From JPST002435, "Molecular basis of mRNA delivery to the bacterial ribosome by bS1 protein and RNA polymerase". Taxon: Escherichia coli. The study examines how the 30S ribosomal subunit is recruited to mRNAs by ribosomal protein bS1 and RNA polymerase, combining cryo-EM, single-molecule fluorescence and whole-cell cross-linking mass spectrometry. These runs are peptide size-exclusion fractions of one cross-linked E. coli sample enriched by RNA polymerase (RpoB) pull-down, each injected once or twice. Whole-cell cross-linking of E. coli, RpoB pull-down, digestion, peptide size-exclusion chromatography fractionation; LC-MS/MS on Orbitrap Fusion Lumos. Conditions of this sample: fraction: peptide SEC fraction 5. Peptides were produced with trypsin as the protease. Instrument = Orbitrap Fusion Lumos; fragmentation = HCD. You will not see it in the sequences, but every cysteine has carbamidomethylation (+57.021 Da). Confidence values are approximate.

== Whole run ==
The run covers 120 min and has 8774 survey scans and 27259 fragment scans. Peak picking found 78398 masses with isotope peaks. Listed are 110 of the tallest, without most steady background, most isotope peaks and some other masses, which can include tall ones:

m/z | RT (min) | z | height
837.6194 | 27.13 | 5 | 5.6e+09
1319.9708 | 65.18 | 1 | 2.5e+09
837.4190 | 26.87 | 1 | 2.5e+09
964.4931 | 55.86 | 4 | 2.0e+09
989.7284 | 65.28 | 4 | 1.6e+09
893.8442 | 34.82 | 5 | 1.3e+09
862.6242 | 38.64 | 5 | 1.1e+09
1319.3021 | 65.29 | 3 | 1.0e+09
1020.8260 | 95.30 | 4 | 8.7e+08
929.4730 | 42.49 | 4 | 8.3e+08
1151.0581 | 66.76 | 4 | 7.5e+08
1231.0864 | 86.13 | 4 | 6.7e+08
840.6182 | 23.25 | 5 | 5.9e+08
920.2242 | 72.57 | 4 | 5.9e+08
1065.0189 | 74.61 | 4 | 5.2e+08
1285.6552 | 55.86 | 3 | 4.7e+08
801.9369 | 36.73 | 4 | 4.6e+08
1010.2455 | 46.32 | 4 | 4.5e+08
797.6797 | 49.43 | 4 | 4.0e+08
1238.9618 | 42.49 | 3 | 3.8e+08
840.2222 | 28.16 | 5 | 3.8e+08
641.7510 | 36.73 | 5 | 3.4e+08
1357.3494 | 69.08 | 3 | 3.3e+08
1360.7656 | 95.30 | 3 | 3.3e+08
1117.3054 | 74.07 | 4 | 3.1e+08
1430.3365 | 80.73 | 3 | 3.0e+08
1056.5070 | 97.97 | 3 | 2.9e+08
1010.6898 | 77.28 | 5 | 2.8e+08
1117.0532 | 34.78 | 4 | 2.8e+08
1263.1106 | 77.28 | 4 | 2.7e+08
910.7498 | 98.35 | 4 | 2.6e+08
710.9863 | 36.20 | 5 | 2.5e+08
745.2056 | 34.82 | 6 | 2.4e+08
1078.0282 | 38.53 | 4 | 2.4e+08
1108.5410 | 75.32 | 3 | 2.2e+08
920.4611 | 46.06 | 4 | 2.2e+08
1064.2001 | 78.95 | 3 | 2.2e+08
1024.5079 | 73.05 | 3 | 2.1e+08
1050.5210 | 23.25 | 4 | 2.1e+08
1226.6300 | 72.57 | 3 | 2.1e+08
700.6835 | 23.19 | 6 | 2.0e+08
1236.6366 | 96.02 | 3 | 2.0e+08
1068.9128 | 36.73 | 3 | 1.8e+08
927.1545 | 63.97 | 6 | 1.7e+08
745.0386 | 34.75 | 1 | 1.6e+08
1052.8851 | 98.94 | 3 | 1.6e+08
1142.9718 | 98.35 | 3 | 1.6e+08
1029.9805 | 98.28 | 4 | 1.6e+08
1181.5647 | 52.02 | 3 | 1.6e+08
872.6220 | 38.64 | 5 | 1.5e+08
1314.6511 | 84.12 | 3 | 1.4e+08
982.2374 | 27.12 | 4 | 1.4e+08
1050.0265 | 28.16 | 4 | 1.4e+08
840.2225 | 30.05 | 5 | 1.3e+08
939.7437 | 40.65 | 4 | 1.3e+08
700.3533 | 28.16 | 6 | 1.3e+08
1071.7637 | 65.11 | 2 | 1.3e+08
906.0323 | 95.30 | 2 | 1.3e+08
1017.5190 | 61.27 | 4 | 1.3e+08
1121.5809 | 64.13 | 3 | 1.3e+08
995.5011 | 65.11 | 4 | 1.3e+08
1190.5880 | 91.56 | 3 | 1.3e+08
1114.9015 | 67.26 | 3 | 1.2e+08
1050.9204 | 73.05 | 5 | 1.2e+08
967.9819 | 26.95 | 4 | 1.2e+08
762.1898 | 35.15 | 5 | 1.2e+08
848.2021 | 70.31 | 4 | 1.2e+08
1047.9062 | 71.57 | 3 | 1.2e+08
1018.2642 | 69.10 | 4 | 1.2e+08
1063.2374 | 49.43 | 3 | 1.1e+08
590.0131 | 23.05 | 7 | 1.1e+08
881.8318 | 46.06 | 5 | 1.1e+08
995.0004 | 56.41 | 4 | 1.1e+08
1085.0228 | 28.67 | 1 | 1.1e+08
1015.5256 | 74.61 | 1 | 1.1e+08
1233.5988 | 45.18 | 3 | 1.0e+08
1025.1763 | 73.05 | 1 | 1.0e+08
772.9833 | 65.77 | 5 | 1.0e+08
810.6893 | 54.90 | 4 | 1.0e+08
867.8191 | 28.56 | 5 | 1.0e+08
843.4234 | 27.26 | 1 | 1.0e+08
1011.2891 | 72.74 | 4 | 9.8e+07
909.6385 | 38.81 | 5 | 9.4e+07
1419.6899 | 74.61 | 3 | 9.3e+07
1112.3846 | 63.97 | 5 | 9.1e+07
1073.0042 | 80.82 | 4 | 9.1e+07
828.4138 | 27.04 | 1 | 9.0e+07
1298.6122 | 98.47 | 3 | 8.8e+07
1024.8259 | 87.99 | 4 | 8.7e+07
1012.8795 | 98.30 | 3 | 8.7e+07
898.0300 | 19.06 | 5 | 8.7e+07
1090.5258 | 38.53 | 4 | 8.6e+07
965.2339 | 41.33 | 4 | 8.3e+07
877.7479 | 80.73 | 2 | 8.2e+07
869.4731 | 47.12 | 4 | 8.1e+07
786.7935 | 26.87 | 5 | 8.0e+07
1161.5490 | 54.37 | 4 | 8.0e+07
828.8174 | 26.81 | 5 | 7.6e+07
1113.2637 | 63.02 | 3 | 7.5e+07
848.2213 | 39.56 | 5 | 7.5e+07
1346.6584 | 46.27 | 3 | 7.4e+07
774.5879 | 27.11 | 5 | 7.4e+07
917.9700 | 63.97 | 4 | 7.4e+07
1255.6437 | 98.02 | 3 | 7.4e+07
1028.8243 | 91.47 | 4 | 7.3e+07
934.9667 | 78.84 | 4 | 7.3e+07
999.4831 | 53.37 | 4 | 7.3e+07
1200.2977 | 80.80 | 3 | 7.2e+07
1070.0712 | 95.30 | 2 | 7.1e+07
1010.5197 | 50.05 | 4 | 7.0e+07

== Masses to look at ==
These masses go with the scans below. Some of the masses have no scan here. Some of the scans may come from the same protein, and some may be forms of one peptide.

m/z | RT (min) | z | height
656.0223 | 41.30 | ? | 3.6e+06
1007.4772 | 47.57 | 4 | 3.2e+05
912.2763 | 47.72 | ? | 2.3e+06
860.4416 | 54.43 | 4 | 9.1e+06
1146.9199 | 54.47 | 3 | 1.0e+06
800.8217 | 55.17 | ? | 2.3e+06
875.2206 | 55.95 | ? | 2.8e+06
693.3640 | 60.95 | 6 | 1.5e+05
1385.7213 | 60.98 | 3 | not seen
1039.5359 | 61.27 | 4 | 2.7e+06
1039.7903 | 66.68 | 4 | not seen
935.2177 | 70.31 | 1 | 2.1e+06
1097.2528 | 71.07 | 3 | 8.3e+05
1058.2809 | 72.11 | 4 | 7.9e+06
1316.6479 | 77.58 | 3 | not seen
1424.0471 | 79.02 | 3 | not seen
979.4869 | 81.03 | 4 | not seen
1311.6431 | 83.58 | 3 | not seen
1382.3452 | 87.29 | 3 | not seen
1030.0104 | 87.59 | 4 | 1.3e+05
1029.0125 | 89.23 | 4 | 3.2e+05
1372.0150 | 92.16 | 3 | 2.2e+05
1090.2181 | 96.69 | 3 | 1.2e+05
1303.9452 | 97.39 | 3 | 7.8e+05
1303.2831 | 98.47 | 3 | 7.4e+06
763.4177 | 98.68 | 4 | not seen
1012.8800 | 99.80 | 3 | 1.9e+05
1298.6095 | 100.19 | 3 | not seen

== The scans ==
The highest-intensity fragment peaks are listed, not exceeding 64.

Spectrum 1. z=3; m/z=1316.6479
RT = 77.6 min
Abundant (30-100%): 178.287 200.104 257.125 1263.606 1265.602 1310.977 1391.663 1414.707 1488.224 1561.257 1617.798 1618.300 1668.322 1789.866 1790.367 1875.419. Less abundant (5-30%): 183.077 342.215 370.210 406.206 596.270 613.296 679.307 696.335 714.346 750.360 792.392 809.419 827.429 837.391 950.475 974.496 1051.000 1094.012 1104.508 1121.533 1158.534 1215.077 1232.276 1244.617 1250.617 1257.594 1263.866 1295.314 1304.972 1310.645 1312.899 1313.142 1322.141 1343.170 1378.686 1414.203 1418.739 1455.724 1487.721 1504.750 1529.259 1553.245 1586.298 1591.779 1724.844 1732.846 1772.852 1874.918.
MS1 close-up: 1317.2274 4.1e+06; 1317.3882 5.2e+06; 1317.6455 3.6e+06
Candidates, best first:
#1 AQGINETLFM[Oxidation]ALITLESQENHSIQPSELSCALGSSR | 99%
Source protein: Transcriptional repressor MprA (mprA, P0ACS1)
Fragment annotation: {"y12": 1263.606, "y32^2+ 13C": 1790.367, "y23^2+": 1265.602, "prec-NH3^3+": 1310.977, "y29^2+ 13C": 1618.300, "y28^2+": 1561.257, "y27^2+ 13C": 1488.224, "y26^2+ 13C": 1414.707, "b3": 257.125, "y32^2+": 1789.866, "y30^2+": 1668.322, "y13": 1391.663, "y29^2+": 1617.798, "y34^2+ 13C": 1875.419, "b2": 200.104, "y25^2+": 1378.686, "a4": 342.215, "y24^2+": 1322.141, "y26^2+": 1414.203, "b4": 370.210, "y28-CH4SO^2+": 1529.259, "y21^2+": 1158.534, "y15": 1591.779, "y27^2+": 1487.721, "y20^2+": 1094.012, "b8": 827.429, "b6": 613.296, "y31^2+": 1732.846, "b13": 1418.739, "y22^2+": 1215.077, "prec-CH4SO^3+": 1295.314, "y4": 406.206, "b7": 714.346, "y8": 837.391, "y27-CH4SO^2+": 1455.724, "y9": 950.475, "y14": 1504.750, "b10": 1121.533, "b24^2+": 1343.170, "y24-H2O^2+": 1313.142, "prec-H2O^3+": 1310.645, "b6-NH3": 596.270, "y34^2+": 1874.918, "b9": 974.496, "b2-NH3": 183.077, "y13^2+": 696.335, "b8-H2O": 809.419, "y7": 750.360, "b10-NH3": 1104.508}

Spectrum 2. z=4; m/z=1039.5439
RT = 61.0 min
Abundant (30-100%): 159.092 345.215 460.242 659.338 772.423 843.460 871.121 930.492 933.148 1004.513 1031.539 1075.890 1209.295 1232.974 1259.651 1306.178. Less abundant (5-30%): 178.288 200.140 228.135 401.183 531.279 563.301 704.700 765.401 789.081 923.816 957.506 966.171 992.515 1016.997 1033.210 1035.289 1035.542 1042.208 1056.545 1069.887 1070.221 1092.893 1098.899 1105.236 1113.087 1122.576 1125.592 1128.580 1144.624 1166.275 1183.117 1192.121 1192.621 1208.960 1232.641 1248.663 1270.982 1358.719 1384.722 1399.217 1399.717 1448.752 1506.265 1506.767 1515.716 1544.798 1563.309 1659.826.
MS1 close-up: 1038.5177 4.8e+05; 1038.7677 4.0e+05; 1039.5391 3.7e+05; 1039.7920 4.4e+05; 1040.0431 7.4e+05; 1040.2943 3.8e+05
Candidates, best first:
#1 NIILAAHTTHDHIVHFYQLSALDWVDITSALQADPTK | 99%
Source protein: Hydrogenase-2 large chain (hybC, P0ACE1)
Fragment annotation: {"y12": 1259.651, "y10": 1031.539, "b23^2+": 1306.178, "y9": 930.492, "b33^3+ 13C": 1232.974, "b26^3+": 1004.513, "y3": 345.215, "y7": 772.423, "b23^3+": 871.121, "y4": 460.242, "y8": 843.460, "y6": 659.338, "imm. W": 159.092, "b28^3+": 1075.890, "b24^3+": 933.148, "b32^3+ 13C": 1209.295, "b25^3+": 966.171, "y5": 531.279, "y13": 1358.719, "b26^2+ 13C": 1506.767, "b27^3+": 1042.208, "b21^2+ 13C": 1192.621, "b33^3+": 1232.641, "b24^2+ 13C": 1399.717, "y11": 1144.624, "b34^3+": 1270.982, "b19^2+": 1113.087, "b22^2+": 1248.663, "b26^2+": 1506.265, "prec-NH3^4+ 13C": 1035.542, "b18^2+": 1056.545, "b31^3+": 1166.275, "b21^2+": 1192.121, "b32^3+": 1208.960, "b24^2+": 1399.217, "a2": 200.140, "b2": 228.135, "b18^3+": 704.700, "b21-H2O^2+": 1183.117, "b17^2+": 992.515, "prec-NH3^4+": 1035.289, "b30^3+": 1128.580, "y15": 1659.826, "y14": 1544.798, "internal DWV": 401.183, "b25^2+": 1448.752}

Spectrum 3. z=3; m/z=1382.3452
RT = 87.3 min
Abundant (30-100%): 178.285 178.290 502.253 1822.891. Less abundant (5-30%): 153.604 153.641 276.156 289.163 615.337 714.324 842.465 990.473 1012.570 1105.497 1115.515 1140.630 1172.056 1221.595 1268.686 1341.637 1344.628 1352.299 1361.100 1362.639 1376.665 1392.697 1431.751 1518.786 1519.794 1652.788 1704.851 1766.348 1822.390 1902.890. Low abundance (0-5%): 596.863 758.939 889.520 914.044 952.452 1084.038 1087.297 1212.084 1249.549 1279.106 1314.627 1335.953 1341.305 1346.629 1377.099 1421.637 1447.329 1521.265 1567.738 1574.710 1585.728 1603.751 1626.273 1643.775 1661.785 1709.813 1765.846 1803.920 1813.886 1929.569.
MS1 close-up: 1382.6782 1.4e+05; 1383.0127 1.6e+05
Candidates, best first:
#1 AHW[Dioxidation]STVYLDGSLPDSQIYYLVDASYQQAVNLLPEEK | 80%
#2 anything else | 20%
Source protein: Uncharacterized protein YjbR (yjbR, P0AF51), if the peptide is right
Fragment annotation: {"y4": 502.253, "b32^2+ 13C": 1822.891, "y5": 615.337, "y7": 842.465, "b12": 1362.639, "b31^2+ 13C": 1766.348, "y15": 1704.851, "y9": 1012.570, "b32^2+": 1822.390, "b12-H2O": 1344.628, "y13 13C": 1519.794, "y12": 1431.751, "prec-NH3^3+": 1376.665, "y11": 1268.686, "y13": 1518.786, "b6": 714.324, "b9": 1105.497, "y10": 1140.630, "y2": 276.156, "b8": 990.473, "b17": 1902.890, "y16": 1803.920, "b31^2+": 1765.846, "b21-H2O^2+": 1212.084, "b32-NH3^2+": 1813.886, "b11": 1249.549, "b14": 1574.710, "b29-NH3^2+": 1643.775}

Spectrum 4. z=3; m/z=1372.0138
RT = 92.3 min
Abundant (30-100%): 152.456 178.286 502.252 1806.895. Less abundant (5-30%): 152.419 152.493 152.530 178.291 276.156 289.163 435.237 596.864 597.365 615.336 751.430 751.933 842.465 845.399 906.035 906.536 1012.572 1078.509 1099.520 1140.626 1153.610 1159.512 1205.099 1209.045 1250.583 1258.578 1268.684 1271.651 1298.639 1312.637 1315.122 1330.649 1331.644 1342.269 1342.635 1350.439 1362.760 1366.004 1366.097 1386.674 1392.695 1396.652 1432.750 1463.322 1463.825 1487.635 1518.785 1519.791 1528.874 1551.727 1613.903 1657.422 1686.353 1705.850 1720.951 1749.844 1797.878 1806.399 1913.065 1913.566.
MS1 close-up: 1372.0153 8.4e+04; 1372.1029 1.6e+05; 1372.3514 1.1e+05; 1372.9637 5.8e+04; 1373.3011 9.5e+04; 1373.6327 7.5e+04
Candidates, best first:
#1 AHWSTVYLDGSLPDSQIYYLVDASYQQAVNLLPEEK at M+1 | 60%
#2 AHWSTVYLDGSLPDSQ[Deamidated]IYYLVDASYQQAVNLLPEEK | 15%
#3 AHWSTVYLDGSLPDSQIYYLVDASYQ[Deamidated]QAVNLLPEEK | 5%
#4 anything else | 20%
Source protein: Uncharacterized protein YjbR (yjbR, P0AF51), if the peptide is right
Fragment annotation for the leading candidate: {"y4": 502.252, "b32^2+ 13C": 1806.895, "y5": 615.336, "y7": 842.465, "b32^2+": 1806.399, "b12-H2O": 1312.637, "b12 13C": 1331.644, "b21^2+": 1205.099, "b12": 1330.649, "b31^2+": 1749.844, "y10": 1140.626, "y2": 276.156, "prec-NH3^3+": 1366.004, "y9": 1012.572, "y13 13C": 1519.791, "y11": 1268.684, "b32-NH3^2+": 1797.878, "b7": 845.399, "y13": 1518.785}

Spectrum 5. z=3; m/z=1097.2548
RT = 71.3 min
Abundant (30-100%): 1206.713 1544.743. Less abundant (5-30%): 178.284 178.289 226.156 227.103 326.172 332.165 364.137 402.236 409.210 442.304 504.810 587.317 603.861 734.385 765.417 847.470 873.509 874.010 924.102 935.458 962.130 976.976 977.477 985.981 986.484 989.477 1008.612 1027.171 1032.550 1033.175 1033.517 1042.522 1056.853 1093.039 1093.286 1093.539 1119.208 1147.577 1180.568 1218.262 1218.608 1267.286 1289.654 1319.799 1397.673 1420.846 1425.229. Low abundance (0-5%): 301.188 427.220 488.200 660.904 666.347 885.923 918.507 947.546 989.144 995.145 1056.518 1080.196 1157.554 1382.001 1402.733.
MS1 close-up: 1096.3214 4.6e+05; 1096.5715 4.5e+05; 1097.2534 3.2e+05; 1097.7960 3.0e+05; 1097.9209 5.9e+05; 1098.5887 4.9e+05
Candidates, best first:
#1 SGDEVILEAQHFAFPEVTLPTPEVAAVPVVK | 90%
Source protein: Anaerobic nitric oxide reductase transcription regulator NorR (norR, P37013)
Fragment annotation: {"y12": 1206.713, "b14": 1544.743, "b19-H2O^2+": 1033.517, "y4": 442.304, "b13": 1397.673, "b18-NH3^2+": 977.477, "y10": 1008.612, "internal PEV": 326.172, "b18-H2O^2+": 976.976, "b18^2+ 13C": 986.484, "y17^2+ 13C": 874.010, "y12^2+": 603.861, "internal PE": 227.103, "y14": 1420.846, "y17^2+": 873.509, "b17^2+": 935.458, "b18^2+": 985.981, "y10^2+": 504.810, "y13": 1319.799, "internal PEVT": 427.220, "b16^2+": 885.923, "b5": 488.200}

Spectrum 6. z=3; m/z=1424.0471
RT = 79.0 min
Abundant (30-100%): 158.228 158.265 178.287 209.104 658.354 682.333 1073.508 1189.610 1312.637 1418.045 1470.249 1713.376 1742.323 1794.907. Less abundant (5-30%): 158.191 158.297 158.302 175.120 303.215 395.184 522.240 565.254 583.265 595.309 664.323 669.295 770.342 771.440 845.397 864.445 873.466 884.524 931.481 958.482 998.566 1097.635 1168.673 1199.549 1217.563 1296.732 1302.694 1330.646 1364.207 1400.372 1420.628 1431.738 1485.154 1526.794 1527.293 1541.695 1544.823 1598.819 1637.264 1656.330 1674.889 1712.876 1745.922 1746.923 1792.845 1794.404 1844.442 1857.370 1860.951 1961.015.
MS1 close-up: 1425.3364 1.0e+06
Candidates, best first:
#1 AHWSTVYLDGSLPDSQIYYLVDASYQQAVNLLPEEKR at M+1 | 99%
Source protein: Uncharacterized protein YjbR (yjbR, P0AF51)
Fragment annotation: {"y5": 658.354, "y25^2+": 1470.249, "y31^2+ 13C": 1794.907, "prec-NH3^3+": 1418.045, "b12-H2O": 1312.637, "b2": 209.104, "y30^2+ 13C": 1713.376, "b9": 1073.508, "b6": 682.333, "b6-H2O": 664.323, "b3": 395.184, "b8": 958.482, "b12": 1330.646, "y28^2+": 1598.819, "y29^2+": 1656.330, "y8": 998.566, "b7": 845.397, "y26^2+ 13C": 1527.293, "y6": 771.440, "y31^2+": 1794.404, "y15 13C": 1746.923, "y10": 1168.673, "y15^2+": 873.466, "y9": 1097.635, "y1": 175.120, "y14": 1674.889, "y23^2+": 1364.207, "y16": 1860.951, "y15": 1745.922, "b5-H2O": 565.254, "y30^2+": 1712.876, "b11": 1217.563, "b11-H2O": 1199.549, "y11": 1296.732, "b5": 583.265, "y26^2+": 1526.794, "y7": 884.524, "y2": 303.215}

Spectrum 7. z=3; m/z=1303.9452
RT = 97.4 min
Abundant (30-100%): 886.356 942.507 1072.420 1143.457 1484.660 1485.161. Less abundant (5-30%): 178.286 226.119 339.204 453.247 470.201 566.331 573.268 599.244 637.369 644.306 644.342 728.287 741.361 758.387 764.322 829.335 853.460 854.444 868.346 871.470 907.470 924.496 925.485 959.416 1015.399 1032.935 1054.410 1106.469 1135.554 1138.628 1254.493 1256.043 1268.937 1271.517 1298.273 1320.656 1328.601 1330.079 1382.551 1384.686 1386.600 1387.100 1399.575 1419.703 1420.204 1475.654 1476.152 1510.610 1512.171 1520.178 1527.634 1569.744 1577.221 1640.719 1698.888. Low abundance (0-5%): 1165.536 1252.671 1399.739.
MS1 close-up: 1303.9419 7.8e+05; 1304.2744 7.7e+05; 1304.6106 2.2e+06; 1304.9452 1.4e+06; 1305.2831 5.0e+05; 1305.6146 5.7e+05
Candidates, best first:
#1 GTFPQLNLAPVNFDALFM[Oxidation]NYLQQQAGEGTEEHQDA | 99%
Source protein: Protein-export protein SecB (secB, P0AG88)
Fragment annotation: {"y26^2+ 13C": 1485.161, "b9": 942.507, "y10": 1072.420, "y26^2+": 1484.660, "y8": 886.356, "y11": 1143.457, "b9-H2O": 924.496, "b9-NH3": 925.485, "y12": 1271.517, "y13": 1399.575, "b8": 871.470, "y14": 1527.634, "prec-NH3^3+": 1298.273, "b8-NH3": 854.444, "y26-NH3^2+": 1476.152, "y15": 1640.719, "y13-NH3": 1382.551, "y27^2+": 1520.178, "b6": 644.342, "y19^2+": 1106.469, "y14-NH3": 1510.610, "y24^2+ 13C": 1387.100, "y4": 470.201, "y6": 728.287, "b11": 1138.628, "y12-NH3": 1254.493, "internal PQLNLA": 637.369, "internal PQ": 226.119, "y14^2+": 764.322, "internal PQLNL": 566.331, "b16": 1698.888, "internal PVNFD": 573.268, "b7": 758.387, "y9": 1015.399, "y5": 599.244, "internal PQLN": 453.247, "y8-H2O": 868.346, "y7": 829.335, "y10-H2O": 1054.410, "internal PVNFDA": 644.306, "y18^2+": 1032.935, "internal PQL": 339.204, "b7-NH3": 741.361, "y22^2+": 1256.043, "b8-H2O": 853.460, "y24^2+": 1386.600, "y26-H2O^2+": 1475.654, "y17^2+": 959.416, "b13": 1399.739, "b12": 1252.671}

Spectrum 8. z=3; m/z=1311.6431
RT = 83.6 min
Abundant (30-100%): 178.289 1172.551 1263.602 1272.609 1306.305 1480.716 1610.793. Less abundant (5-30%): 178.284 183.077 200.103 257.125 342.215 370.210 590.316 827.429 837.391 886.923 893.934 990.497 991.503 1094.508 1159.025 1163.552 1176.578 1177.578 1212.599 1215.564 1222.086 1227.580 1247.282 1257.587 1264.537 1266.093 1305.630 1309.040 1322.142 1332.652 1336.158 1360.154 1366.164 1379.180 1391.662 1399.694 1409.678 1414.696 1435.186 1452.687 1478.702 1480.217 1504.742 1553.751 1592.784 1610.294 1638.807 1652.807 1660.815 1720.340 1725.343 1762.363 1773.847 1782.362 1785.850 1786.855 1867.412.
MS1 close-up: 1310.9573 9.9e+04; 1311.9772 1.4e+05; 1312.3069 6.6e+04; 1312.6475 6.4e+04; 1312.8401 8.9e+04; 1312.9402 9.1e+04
Compared with scan 1, this peptide measures about 15.01 Da lighter. Recurring here: scan 1's b2, b3, b4, b8, y8, y12, y13 and y14. Shifted by that mass, divided by the ion's charge: scan 1's y27^2+ to 1480.217, y28^2+ to 1553.751, y29^2+ to 1610.294, y30^2+ to 1660.815, y31^2+ to 1725.343.
Candidates, best first:
#1 AQGINETLFMALITLESQEN[Deamidated]HSIQPSELSCALGSSR | 75%
#2 AQGINETLFMALITLESQ[Deamidated]ENHSIQPSELSCALGSSR | 20%
Source protein: Transcriptional repressor MprA (mprA, P0ACS1)
Fragment annotation for the leading candidate: {"y12": 1263.602, "y27^2+ 13C": 1480.716, "y28^2+": 1553.751, "y23^2+": 1266.093, "b3": 257.125, "y26^2+": 1414.696, "y30^2+": 1660.815, "y13": 1391.662, "y25^2+": 1379.180, "y32^2+": 1782.362, "y27^2+": 1480.217, "b2": 200.103, "b4": 370.210, "y34^2+": 1867.412, "y8": 837.391, "y23-NH3^2+": 1257.587, "y20^2+": 1094.508, "b11 13C": 1177.578, "a4": 342.215, "y29^2+": 1610.294, "prec-H2O^3+": 1305.630, "y14": 1504.742, "b2-NH3": 183.077, "y31^2+": 1725.343, "b8": 827.429, "y21^2+": 1159.025, "b11": 1176.578, "y22^2+": 1215.564, "y32-NH3^2+": 1773.847}

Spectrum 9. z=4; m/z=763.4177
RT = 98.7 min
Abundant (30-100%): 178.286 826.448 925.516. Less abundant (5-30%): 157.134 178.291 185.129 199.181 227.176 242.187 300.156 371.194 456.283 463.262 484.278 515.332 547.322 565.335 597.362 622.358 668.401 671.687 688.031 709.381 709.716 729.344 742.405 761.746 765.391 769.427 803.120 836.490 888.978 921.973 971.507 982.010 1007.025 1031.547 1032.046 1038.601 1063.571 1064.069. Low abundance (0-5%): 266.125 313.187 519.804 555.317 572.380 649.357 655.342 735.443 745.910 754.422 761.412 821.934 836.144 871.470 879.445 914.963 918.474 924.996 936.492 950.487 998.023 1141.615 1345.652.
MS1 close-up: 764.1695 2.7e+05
Candidates, best first:
#1 ALDAIIASVTE[Methyl]SLKEGDDVALVGFGTFAVK | 10%
#2 ALDAIIASVTESLKE[Methyl]GDDVALVGFGTFAVK | 10%
#3 ALDAIIASVTESLKEGD[Methyl]DVALVGFGTFAVK | 5%
#4 ALDAIIASVTESLKEGDD[Methyl]VALVGFGTFAVK | 5%
#5 anything else | 70%
Source protein: DNA-binding protein HU-beta (hupB, P0ACF6), if the peptide is right
Fragment annotation for the leading candidate: {"y8": 826.448, "y9": 925.516, "b4": 371.194, "y7": 769.427, "b5": 484.278, "y6": 622.358, "a2": 157.134, "b20^2+": 1007.025, "b2": 185.129, "b3": 300.156, "b18^2+": 921.973, "b21^2+ 13C": 1064.069, "b6": 597.362, "b7": 668.401, "internal II": 227.176, "y5": 565.335, "y10": 1038.601, "b19^2+": 971.507, "y9^2+": 463.262, "a5": 456.283, "b21^2+": 1063.571, "internal LK": 242.187, "internal II-CO": 199.181, "y5-H2O": 547.322, "b9-H2O": 836.490, "y18-NH3^2+": 924.996, "y10^2+": 519.804, "y11^2+": 555.317, "b23^2+": 1141.615, "b20-H2O^2+": 998.023}

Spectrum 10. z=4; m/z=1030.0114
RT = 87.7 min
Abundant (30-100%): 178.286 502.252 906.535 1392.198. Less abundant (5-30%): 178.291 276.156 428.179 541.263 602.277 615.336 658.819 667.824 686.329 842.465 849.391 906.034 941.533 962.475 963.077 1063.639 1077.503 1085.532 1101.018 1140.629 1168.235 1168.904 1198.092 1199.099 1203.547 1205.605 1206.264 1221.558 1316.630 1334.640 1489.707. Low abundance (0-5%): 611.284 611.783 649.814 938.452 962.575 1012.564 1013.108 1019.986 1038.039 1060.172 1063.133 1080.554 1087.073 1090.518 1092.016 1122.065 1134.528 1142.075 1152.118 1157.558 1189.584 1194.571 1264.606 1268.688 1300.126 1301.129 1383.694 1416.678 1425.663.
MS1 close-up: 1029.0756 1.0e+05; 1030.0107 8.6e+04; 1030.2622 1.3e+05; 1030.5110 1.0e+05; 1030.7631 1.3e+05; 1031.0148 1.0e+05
Candidates, best first:
#1 AHW[Trp->Kynurenin]STVYLDGSLPDSQIYYLVDASYQQAVNLLPEEK | 80%
#2 anything else | 20%
Source protein: Uncharacterized protein YjbR (yjbR, P0AF51), if the peptide is right
Fragment annotation: {"y4": 502.252, "y24^2+": 1392.198, "b12-H2O^2+": 658.819, "b12": 1334.640, "y7": 842.465, "b11-H2O": 1203.547, "b7": 849.391, "y5": 615.336, "b8": 962.475, "b12-H2O": 1316.630, "b11": 1221.558, "b11-H2O^2+": 602.277, "y8": 941.533, "y10": 1140.629, "b12^2+": 667.824, "b19^2+": 1101.018, "b9": 1077.503, "y2": 276.156, "b21-H2O^2+": 1198.092, "b6": 686.329, "internal PDSQI": 541.263, "internal PDSQ": 428.179, "b20^2+": 1157.558, "b22^2+": 1264.606, "y11": 1268.688, "b11^2+ 13C": 611.783, "y24-NH3^2+": 1383.694, "y9": 1012.564, "b23^2+": 1300.126, "b19-H2O^2+": 1092.016, "y19^2+": 1122.065, "b10": 1134.528, "b11^2+": 611.284}

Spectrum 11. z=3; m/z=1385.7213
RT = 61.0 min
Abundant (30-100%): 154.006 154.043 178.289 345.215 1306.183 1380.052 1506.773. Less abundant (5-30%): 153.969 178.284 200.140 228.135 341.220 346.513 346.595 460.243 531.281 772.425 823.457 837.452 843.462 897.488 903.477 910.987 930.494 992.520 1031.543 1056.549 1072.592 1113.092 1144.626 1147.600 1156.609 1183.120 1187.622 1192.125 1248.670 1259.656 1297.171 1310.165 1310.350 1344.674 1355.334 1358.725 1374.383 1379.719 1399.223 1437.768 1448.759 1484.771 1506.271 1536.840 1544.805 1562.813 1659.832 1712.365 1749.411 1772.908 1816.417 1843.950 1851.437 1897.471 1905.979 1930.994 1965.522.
The same neutral mass as scan 2, in a different charge state and at about the same time. Shared peaks include scan 2's y8, y9, y10, y11, y12, y13, y14 and y15.
Candidates, best first:
#1 NIILAAHTTHDHIVHFYQLSALDWVDITSALQADPTK | 99%
Source protein: Hydrogenase-2 large chain (hybC, P0ACE1)
Fragment annotation: {"prec-NH3^3+": 1380.052, "b23^2+": 1306.183, "y3": 345.215, "b26^2+ 13C": 1506.773, "y14": 1544.805, "b18^2+": 1056.549, "b19^2+": 1113.092, "y13": 1358.725, "prec-H2O^3+": 1379.719, "b22^2+": 1248.670, "b15^2+": 837.452, "y12": 1259.656, "b16^2+": 910.987, "b21^2+": 1192.125, "y15": 1659.832, "b11": 1187.622, "b14": 1536.840, "b25^2+": 1448.759, "b3": 341.220, "b24^2+": 1399.223, "b26^2+": 1506.271, "b34^2+": 1905.979, "b21-H2O^2+": 1183.120, "y11": 1144.626, "y26^2+": 1484.771, "y18": 1930.994, "y10": 1031.543, "b20-H2O^2+": 1147.600, "y23^2+": 1310.165, "b2": 228.135, "b27^2+": 1562.813, "b13": 1437.768, "y5": 531.281, "b17^2+": 992.520, "a2": 200.140, "y4": 460.243, "y17": 1843.950, "b34-NH3^2+": 1897.471, "y16": 1772.908, "y9": 930.494, "y8": 843.462, "b23-H2O^2+": 1297.171, "b10": 1072.592, "b20^2+": 1156.609, "y33^2+": 1851.437, "y7": 772.425}

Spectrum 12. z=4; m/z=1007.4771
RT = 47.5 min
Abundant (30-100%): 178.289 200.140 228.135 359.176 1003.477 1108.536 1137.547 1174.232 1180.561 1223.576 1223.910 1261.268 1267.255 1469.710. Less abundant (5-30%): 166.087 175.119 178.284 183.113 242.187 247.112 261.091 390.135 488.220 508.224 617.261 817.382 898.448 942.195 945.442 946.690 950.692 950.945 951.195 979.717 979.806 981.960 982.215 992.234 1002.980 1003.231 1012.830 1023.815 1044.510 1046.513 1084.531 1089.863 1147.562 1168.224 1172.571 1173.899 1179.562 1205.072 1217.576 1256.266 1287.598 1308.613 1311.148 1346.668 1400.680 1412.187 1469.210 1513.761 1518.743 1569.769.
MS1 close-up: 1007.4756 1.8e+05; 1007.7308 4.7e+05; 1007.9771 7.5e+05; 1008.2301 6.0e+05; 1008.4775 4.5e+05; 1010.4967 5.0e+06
Candidates, best first:
#1 NLMEESGETVNMAVLDQSDHEAIIIDQVQCTHLMR | 99%
Source protein: Transcriptional repressor IclR (iclR, P16528)
Fragment annotation: {"y32^3+ 13C": 1223.910, "a2": 200.140, "b2": 228.135, "y33^3+": 1267.255, "y30^3+": 1137.547, "y25^2+ 13C": 1469.710, "y32^3+": 1223.576, "prec-H2O^4+ 13C2": 1003.477, "b3": 359.176, "y31^3+": 1180.561, "y29^3+": 1108.536, "y33^4+ 13C": 950.945, "y33^4+ 13C2": 951.195, "prec-H2O^4+ 13C": 1003.231, "y20^2+": 1205.072, "y23^2+": 1346.668, "b5": 617.261, "y7": 945.442, "y25^2+": 1469.210, "y10": 1287.598, "y22^2+": 1311.148, "b4": 488.220, "y27^3+": 1046.513, "y11": 1400.680, "y25^3+": 979.806, "y9": 1172.571, "internal ME": 261.091, "y26^2+": 1518.743, "y26^3+": 1012.830, "prec-H2O^4+": 1002.980, "y33^4+": 950.692, "y12": 1513.761, "y6": 817.382, "y24^2+": 1412.187, "y19^2+": 1147.562, "internal MEE": 390.135, "y8": 1044.510, "y1": 175.119}

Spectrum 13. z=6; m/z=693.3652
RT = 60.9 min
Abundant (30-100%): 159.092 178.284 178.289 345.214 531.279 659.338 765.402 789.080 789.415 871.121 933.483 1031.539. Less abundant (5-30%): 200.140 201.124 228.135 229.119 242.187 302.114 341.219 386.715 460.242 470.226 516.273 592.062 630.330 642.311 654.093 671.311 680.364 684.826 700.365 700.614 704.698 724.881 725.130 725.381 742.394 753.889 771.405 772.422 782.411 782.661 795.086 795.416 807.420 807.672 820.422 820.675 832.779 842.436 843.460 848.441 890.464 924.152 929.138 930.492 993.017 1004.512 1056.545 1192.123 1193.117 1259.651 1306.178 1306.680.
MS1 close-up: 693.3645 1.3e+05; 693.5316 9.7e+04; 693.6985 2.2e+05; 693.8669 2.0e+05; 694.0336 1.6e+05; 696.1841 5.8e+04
The same neutral mass as scan 2, in a different charge state and at about the same time. Recurring here: that scan's y4, y5, y6, y7, y8, y9, y10 and y12.
Candidates, best first:
#1 NIILAAHTTHDHIVHFYQLSALDWVDITSALQADPTK | 99%
Source protein: Hydrogenase-2 large chain (hybC, P0ACE1)
Fragment annotation: {"b23^3+": 871.121, "imm. W": 159.092, "y6": 659.338, "y3": 345.214, "y5": 531.279, "y10": 1031.539, "y7": 772.422, "a2": 200.140, "y9": 930.492, "b12-H2O": 1306.680, "y4": 460.242, "b26^3+": 1004.512, "b21^3+ 13C": 795.416, "b20^3+": 771.405, "y12^2+": 630.330, "internal LS": 201.124, "b2": 228.135, "y10^2+": 516.273, "b21^2+": 1192.123, "b18^3+": 704.698, "y7^2+": 386.715, "y12": 1259.651, "internal LD": 229.119, "b19^3+": 742.394, "internal DW": 302.114, "b23^2+": 1306.178, "b3": 341.219, "y6-NH3": 642.311, "y8": 843.460, "b22^3+": 832.779, "b18^2+": 1056.545, "b21^3+": 795.086}

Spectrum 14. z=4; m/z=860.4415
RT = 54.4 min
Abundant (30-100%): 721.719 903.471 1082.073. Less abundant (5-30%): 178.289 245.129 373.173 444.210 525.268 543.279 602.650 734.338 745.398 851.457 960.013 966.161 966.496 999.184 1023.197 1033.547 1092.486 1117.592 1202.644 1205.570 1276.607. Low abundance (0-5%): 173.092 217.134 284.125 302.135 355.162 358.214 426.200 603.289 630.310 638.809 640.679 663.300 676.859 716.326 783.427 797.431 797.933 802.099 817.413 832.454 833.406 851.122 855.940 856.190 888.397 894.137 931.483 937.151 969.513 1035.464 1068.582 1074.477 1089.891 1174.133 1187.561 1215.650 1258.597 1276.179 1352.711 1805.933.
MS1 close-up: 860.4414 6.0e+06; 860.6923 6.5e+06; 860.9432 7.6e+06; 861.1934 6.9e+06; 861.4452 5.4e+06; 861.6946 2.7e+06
Candidates, best first:
#1 ATEAAVSEEFGLAPFLPDQIHFVHSQELLSR | 99%
Source protein: Aspartate--ammonia ligase (asnA, P63624)
Fragment annotation: {"y18^2+": 1082.073, "y15^2+": 903.471, "y18^3+": 721.719, "y25^3+ 13C": 966.496, "y19^2+": 1117.592, "b6": 543.279, "y19^3+": 745.398, "b5": 444.210, "b11": 1092.486, "y25^3+": 966.161, "y16^2+": 960.013, "y22^3+ 13C": 851.457, "y21^2+": 1202.644, "y26^3+": 999.184, "b6-H2O": 525.268, "b13": 1276.607, "y17^2+": 1033.547, "y15^3+": 602.650, "b4": 373.173, "b12": 1205.570, "internal PF": 245.129, "b5-H2O": 426.200, "b9": 888.397, "y21^3+": 802.099, "y8": 969.513, "b3": 302.135, "b3-H2O": 284.125, "y23^3+": 894.137, "b11-H2O": 1074.477, "y22^2+": 1276.179, "b10": 1035.464, "y24^3+": 937.151, "prec-NH3^4+": 856.190, "y3-NH3": 358.214, "y11": 1352.711, "y22^3+": 851.122, "prec-H2O^4+": 855.940, "y13^2+ 13C": 797.933, "y20^2+": 1174.133, "internal PF-CO": 217.134, "b7": 630.310, "y10": 1215.650, "b2": 173.092, "y7": 832.454, "b13-H2O": 1258.597, "b12-H2O": 1187.561, "y9": 1068.582, "y15": 1805.933, "y11^2+": 676.859, "y13^2+": 797.431, "b4-H2O": 355.162}

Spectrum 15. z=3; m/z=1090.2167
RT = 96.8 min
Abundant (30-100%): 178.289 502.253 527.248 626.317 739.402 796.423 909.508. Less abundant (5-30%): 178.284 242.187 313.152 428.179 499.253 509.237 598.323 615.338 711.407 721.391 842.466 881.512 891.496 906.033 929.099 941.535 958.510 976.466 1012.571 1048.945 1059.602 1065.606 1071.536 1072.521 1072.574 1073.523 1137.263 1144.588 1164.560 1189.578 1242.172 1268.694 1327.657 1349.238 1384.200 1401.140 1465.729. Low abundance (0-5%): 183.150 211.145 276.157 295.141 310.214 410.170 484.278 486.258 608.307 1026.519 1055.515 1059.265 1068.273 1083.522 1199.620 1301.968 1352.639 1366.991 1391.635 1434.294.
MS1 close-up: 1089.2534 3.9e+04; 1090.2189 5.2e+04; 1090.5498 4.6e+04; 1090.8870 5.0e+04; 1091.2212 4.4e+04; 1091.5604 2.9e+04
Candidates, best first:
#1 LDGSLPDSQIYYLVDASYQQAVNLLPEEK | 90%
Source protein: Uncharacterized protein YjbR (yjbR, P0AF51)
Fragment annotation: {"y4": 502.253, "y7": 842.466, "y5": 615.338, "y11": 1268.694, "y9": 1012.571, "y8": 941.535, "b11": 1189.578, "b13": 1465.729, "b12": 1352.639, "b5": 486.258, "b10": 1026.519, "y2": 276.157}

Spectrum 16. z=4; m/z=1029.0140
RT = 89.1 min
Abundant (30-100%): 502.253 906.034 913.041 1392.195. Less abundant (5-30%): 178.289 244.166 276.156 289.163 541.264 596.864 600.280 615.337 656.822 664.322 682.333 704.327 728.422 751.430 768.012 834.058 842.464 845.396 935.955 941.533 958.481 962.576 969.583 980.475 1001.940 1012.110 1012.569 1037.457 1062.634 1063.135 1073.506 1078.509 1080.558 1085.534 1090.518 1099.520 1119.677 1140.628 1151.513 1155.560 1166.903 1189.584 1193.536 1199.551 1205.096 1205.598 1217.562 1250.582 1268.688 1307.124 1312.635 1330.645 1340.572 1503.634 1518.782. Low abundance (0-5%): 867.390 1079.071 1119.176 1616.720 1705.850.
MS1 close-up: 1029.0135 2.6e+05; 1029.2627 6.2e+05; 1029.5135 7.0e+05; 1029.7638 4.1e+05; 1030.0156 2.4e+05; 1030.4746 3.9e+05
Against scan 15, the neutral mass is about 844.40 Da heavier. The peaks in common include scan 15's y2, y4, y5, y7, y8, y9 and y11. Shifted by that mass: that scan's b5 to 1330.645 (b12 here).
Candidates, best first:
#1 AHWSTVYLDGSLPDSQIYYLVDASYQQAVNLLPEEK | 99%
Source protein: Uncharacterized protein YjbR (yjbR, P0AF51)
Fragment annotation: {"y4": 502.253, "y24^2+": 1392.195, "b12-H2O": 1312.635, "b11-H2O": 1199.551, "y5": 615.337, "y7": 842.464, "b12": 1330.645, "b11": 1217.562, "b12-H2O^2+": 656.822, "y8": 941.533, "b7": 845.396, "b11-H2O^2+": 600.280, "b8": 958.481, "b6": 682.333, "b21^2+ 13C": 1205.598, "y10": 1140.628, "y2": 276.156, "b6-H2O": 664.322, "y9": 1012.569, "internal PDSQI": 541.264, "y11": 1268.688, "y6": 728.422, "b17^2+": 935.955, "y13": 1518.782, "internal PDSQIY": 704.327, "b9": 1073.506, "b21^2+": 1205.096, "b20^2+": 1155.560}

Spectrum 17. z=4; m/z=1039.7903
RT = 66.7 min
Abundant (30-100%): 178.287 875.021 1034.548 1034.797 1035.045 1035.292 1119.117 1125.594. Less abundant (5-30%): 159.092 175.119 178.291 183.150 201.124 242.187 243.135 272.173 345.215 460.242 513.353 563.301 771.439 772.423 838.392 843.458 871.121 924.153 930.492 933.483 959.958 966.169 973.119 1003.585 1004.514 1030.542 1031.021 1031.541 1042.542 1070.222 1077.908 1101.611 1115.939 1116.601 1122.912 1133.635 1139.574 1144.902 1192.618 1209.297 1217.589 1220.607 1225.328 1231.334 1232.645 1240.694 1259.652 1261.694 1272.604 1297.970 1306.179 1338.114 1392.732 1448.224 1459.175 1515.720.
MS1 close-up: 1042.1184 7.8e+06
Candidates, best first:
#1 NIILAAHTTHDHIVHFYQLSALDWVDITSALQADPTK at M+1 | 70%
#2 N[Deamidated]IILAAHTTHDHIVHFYQLSALDWVDITSALQADPTK | 15%
#3 anything else | 15%
Source protein: Hydrogenase-2 large chain (hybC, P0ACE1)
Fragment annotation for the leading candidate: {"prec-NH3^4+": 1035.292, "prec-H2O^4+": 1035.045, "y10": 1031.541, "y12": 1259.652, "b26^3+": 1004.514, "b23^3+": 871.121, "b23^2+": 1306.179, "y3": 345.215, "y4": 460.242, "y9": 930.492, "b25^3+": 966.169, "y7": 772.423, "imm. W": 159.092, "y8": 843.458, "b33^3+": 1232.645}

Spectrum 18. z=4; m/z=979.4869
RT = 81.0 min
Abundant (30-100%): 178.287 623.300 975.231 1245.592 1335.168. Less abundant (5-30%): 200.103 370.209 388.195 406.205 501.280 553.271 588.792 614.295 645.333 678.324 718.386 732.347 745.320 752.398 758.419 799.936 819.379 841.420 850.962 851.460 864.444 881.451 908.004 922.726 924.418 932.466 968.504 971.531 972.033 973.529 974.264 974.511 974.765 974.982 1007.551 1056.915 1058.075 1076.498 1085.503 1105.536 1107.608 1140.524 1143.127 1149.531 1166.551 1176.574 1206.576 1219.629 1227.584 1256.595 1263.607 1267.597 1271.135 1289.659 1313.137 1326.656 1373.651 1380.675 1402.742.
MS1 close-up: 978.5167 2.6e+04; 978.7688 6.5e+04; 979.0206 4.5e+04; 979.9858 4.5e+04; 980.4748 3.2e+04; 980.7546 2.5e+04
Candidates, best first:
#1 AQGINETLFMALITLESQEN[Ammonia-loss]HSIQPSELSCALGSSR | 20%
#2 AQGINETLFMALITLESQ[Ammonia-loss]ENHSIQPSELSCALGSSR | 10%
#3 AQGINETLFMALITLESQENHSIQ[Ammonia-loss]PSELSCALGSSR | 5%
#4 anything else | 65%
Source protein: Transcriptional repressor MprA (mprA, P0ACS1), if the peptide is right
Fragment annotation for the leading candidate: {"y12-H2O": 1245.592, "y12-H2O^2+": 623.300, "prec-NH3^4+": 975.231, "b11": 1176.574, "y8-H2O": 819.379, "y11-NH3": 1149.531, "y4-H2O": 388.195, "prec-H2O^4+": 974.982, "b2": 200.103, "b24^2+": 1326.656, "y20^2+": 1085.503, "y5-H2O": 501.280, "b12": 1289.659, "y7-H2O": 732.347, "y9-H2O": 932.466, "b13": 1402.742, "b10": 1105.536, "y11": 1166.551, "y12": 1263.607, "y13-H2O": 1373.651, "b4": 370.209, "y4": 406.205, "y20-H2O^2+": 1076.498}

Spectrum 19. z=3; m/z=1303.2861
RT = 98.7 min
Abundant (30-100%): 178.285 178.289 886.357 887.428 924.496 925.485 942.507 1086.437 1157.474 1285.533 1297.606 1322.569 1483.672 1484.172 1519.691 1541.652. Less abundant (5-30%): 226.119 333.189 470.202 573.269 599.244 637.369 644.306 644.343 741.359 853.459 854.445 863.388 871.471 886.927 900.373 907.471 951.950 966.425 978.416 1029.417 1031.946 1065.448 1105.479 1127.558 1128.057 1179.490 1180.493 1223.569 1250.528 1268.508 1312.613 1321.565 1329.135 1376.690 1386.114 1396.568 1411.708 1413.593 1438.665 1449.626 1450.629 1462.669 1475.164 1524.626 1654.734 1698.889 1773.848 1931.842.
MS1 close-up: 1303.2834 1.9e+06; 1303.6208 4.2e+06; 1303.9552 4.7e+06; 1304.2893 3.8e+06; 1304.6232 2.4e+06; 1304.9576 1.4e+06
Candidates, best first:
#1 GTFPQLNLAPVNFDALFMNYLQQQAGE[Methyl]GTEEHQDA | 30%
#2 GTFPQLNLAPVNFDALFMNYLQQQAGEGTE[Methyl]EHQDA | 10%
#3 anything else | 60%
Source protein: Protein-export protein SecB (secB, P0AG88), if the peptide is right
Fragment annotation for the leading candidate: {"y10": 1086.437, "b9": 942.507, "y26^2+ 13C": 1484.172, "y11": 1157.474, "prec-NH3^3+": 1297.606, "y8": 886.357, "y26^2+": 1483.672, "b9-H2O": 924.496, "b9-NH3": 925.485, "y12": 1285.533, "y14": 1541.652, "y13": 1413.593, "b8": 871.471, "b8-NH3": 854.445, "internal PQLNLA": 637.369, "y13-NH3": 1396.568, "y12-NH3": 1268.508, "y4": 470.202, "y9": 1029.417, "b16": 1698.889, "b6": 644.343, "y18^2+": 1031.946, "y14-NH3": 1524.626, "y15": 1654.734, "internal PVNFD": 573.269, "y17^2+": 966.425, "y17": 1931.842, "internal PQ": 226.119, "internal PVNFDA": 644.306, "b7-NH3": 741.359, "y5": 599.244, "y26-NH3^2+": 1475.164, "b8-H2O": 853.459, "y19^2+": 1105.479}

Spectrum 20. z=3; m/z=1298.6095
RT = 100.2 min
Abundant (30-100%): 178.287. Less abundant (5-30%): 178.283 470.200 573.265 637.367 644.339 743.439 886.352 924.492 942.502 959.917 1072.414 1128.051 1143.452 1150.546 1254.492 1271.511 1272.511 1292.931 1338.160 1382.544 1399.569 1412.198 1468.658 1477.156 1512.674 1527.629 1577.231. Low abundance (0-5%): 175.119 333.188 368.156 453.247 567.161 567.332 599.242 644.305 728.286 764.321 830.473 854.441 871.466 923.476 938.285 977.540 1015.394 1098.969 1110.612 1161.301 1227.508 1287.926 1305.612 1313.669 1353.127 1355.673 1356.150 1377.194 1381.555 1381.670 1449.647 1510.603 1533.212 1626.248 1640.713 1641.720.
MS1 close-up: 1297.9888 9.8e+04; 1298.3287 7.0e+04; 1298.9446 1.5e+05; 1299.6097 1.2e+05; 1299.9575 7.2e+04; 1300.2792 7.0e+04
Against scan 7, this peptide measures about 16.01 Da lighter. Recurring here: that scan's y9, y10, y11, y12, y13, y14, y14^2+ and y15.
Candidates, best first:
#1 GTFPQLNLAPVNFDALFMNYLQQQAGEGTEEHQDA | 90%
Source protein: Protein-export protein SecB (secB, P0AG88)
Fragment annotation: {"b9": 942.502, "y10": 1072.414, "y11": 1143.452, "y8": 886.352, "prec-NH3^3+": 1292.931, "b9-H2O": 924.492, "y13": 1399.569, "y14": 1527.629, "y12 13C": 1272.511, "y12": 1271.511, "b6": 644.339, "y13-NH3": 1382.544, "internal PVNFD": 573.265, "y4": 470.200, "internal PQLNLA": 637.367, "y12-NH3": 1254.492, "y14-NH3": 1510.603, "y14^2+": 764.321, "y6": 728.286, "y9": 1015.394, "y5": 599.242, "y15 13C": 1641.720, "y13-H2O": 1381.555, "internal PQLN": 453.247, "b8-NH3": 854.441, "y15": 1640.713, "internal PVNFDA": 644.305, "b8": 871.466}

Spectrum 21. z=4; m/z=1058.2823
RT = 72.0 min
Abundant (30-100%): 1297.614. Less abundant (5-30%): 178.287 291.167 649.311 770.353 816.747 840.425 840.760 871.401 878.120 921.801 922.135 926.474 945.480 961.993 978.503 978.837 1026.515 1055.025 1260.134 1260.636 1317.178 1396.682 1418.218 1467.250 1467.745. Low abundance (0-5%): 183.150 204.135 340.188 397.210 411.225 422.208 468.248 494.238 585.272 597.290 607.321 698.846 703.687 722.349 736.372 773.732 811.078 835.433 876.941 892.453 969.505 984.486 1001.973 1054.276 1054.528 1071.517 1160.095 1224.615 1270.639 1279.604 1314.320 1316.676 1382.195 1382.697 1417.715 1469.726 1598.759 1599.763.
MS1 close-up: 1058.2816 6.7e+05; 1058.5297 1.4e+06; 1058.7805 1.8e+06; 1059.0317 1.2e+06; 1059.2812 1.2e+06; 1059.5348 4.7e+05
Candidates, best first: no confident match

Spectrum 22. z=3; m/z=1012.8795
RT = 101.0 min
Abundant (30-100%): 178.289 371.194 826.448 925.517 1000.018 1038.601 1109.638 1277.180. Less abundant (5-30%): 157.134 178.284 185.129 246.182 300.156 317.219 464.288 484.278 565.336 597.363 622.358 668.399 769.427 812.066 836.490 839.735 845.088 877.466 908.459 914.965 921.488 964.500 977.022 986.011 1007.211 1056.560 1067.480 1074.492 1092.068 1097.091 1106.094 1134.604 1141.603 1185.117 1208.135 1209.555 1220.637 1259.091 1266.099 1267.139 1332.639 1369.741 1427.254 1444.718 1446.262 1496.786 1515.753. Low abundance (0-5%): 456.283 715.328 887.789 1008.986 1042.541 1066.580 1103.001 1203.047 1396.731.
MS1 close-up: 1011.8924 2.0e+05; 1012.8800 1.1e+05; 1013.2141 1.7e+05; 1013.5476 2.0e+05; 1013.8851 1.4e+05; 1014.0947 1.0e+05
Candidates, best first:
#1 ALDAIIASVTESLKEGDDVALVGFGTFAVK | 99%
Source protein: DNA-binding protein HU-beta (hupB, P0ACF6)
Fragment annotation: {"y8": 826.448, "y9": 925.517, "b20^2+": 1000.018, "b4": 371.194, "y11": 1109.638, "y10": 1038.601, "y25^2+": 1277.180, "b21^2+": 1056.560, "b22^2+": 1106.094, "y7": 769.427, "y24^2+": 1220.637, "b5": 484.278, "b19^2+": 964.500, "b18^2+": 914.965, "y6": 622.358, "b3": 300.156, "y21^2+": 1092.068, "y23^2+": 1185.117, "prec-NH3^3+": 1007.211, "b23^2+": 1134.604, "b7": 668.399, "b6": 597.363, "y22^2+": 1141.603, "a2": 157.134, "y4": 464.288, "b9-H2O": 836.490, "y3": 317.219, "b22-H2O^2+": 1097.091, "y19^2+": 977.022, "y5": 565.336, "b2": 185.129, "b24^2+": 1208.135, "y2": 246.182, "b11-H2O": 1066.580, "a5": 456.283}

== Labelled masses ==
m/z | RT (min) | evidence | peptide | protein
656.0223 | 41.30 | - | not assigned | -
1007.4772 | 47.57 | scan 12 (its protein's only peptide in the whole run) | NLMEESGETVNMAVLDQSDHEAIIIDQVQCTHLMR | iclR (rests on one peptide)
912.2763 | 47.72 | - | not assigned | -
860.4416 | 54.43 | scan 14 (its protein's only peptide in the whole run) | ATEAAVSEEFGLAPFLPDQIHFVHSQELLSR | asnA (rests on one peptide)
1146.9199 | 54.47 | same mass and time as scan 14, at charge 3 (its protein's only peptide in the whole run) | ATEAAVSEEFGLAPFLPDQIHFVHSQELLSR | asnA (rests on one peptide)
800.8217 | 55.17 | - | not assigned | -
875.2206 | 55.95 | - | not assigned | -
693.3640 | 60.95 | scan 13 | NIILAAHTTHDHIVHFYQLSALDWVDITSALQADPTK | hybC
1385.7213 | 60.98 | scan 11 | NIILAAHTTHDHIVHFYQLSALDWVDITSALQADPTK | hybC
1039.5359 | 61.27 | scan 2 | NIILAAHTTHDHIVHFYQLSALDWVDITSALQADPTK | hybC
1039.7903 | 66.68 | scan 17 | NIILAAHTTHDHIVHFYQLSALDWVDITSALQADPTK at M+1 (modification uncertain) | hybC
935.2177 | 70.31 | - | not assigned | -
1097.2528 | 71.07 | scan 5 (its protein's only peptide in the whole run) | SGDEVILEAQHFAFPEVTLPTPEVAAVPVVK | norR (rests on one peptide)
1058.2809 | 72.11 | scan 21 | not assigned | -
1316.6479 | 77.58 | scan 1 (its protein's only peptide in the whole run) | AQGINETLFM[Oxidation]ALITLESQENHSIQPSELSCALGSSR | mprA (rests on one peptide)
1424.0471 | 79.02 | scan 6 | AHWSTVYLDGSLPDSQIYYLVDASYQQAVNLLPEEKR at M+1 | yjbR
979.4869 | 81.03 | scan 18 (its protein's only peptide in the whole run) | AQGINETLFMALITLESQEN[Ammonia-loss]HSIQPSELSCALGSSR (only a guess) | mprA, if the peptide is right (rests on one peptide)
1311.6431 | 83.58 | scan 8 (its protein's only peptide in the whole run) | AQGINETLFMALITLESQEN[Deamidated]HSIQPSELSCALGSSR (site uncertain) | mprA (rests on one peptide)
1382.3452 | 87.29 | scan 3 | AHW[Dioxidation]STVYLDGSLPDSQIYYLVDASYQQAVNLLPEEK (uncertain) | yjbR, if the peptide is right
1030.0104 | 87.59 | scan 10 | AHW[Trp->Kynurenin]STVYLDGSLPDSQIYYLVDASYQQAVNLLPEEK (uncertain) | yjbR, if the peptide is right
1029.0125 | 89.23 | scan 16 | AHWSTVYLDGSLPDSQIYYLVDASYQQAVNLLPEEK | yjbR
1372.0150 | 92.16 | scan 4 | AHWSTVYLDGSLPDSQIYYLVDASYQQAVNLLPEEK at M+1 (uncertain) | yjbR, if the peptide is right
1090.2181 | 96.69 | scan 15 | LDGSLPDSQIYYLVDASYQQAVNLLPEEK | yjbR
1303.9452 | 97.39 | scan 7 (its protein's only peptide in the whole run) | GTFPQLNLAPVNFDALFM[Oxidation]NYLQQQAGEGTEEHQDA | secB (rests on one peptide)
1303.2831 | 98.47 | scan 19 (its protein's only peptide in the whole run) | GTFPQLNLAPVNFDALFMNYLQQQAGE[Methyl]GTEEHQDA (only a guess) | secB, if the peptide is right (rests on one peptide)
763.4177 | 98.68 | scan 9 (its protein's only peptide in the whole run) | ALDAIIASVTE[Methyl]SLKEGDDVALVGFGTFAVK (only a guess) | hupB, if the peptide is right (rests on one peptide)
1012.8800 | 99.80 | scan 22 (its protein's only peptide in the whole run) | ALDAIIASVTESLKEGDDVALVGFGTFAVK | hupB (rests on one peptide)
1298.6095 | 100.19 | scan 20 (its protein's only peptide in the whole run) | GTFPQLNLAPVNFDALFMNYLQQQAGEGTEEHQDA | secB (rests on one peptide)

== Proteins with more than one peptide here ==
- Scans 6, 15 and 16: 3 peptides of Uncharacterized protein YjbR (yjbR, P0AF51). These scans cover residues 76-112 of its 118 residues. Scans 3, 4 and 10 may belong here too.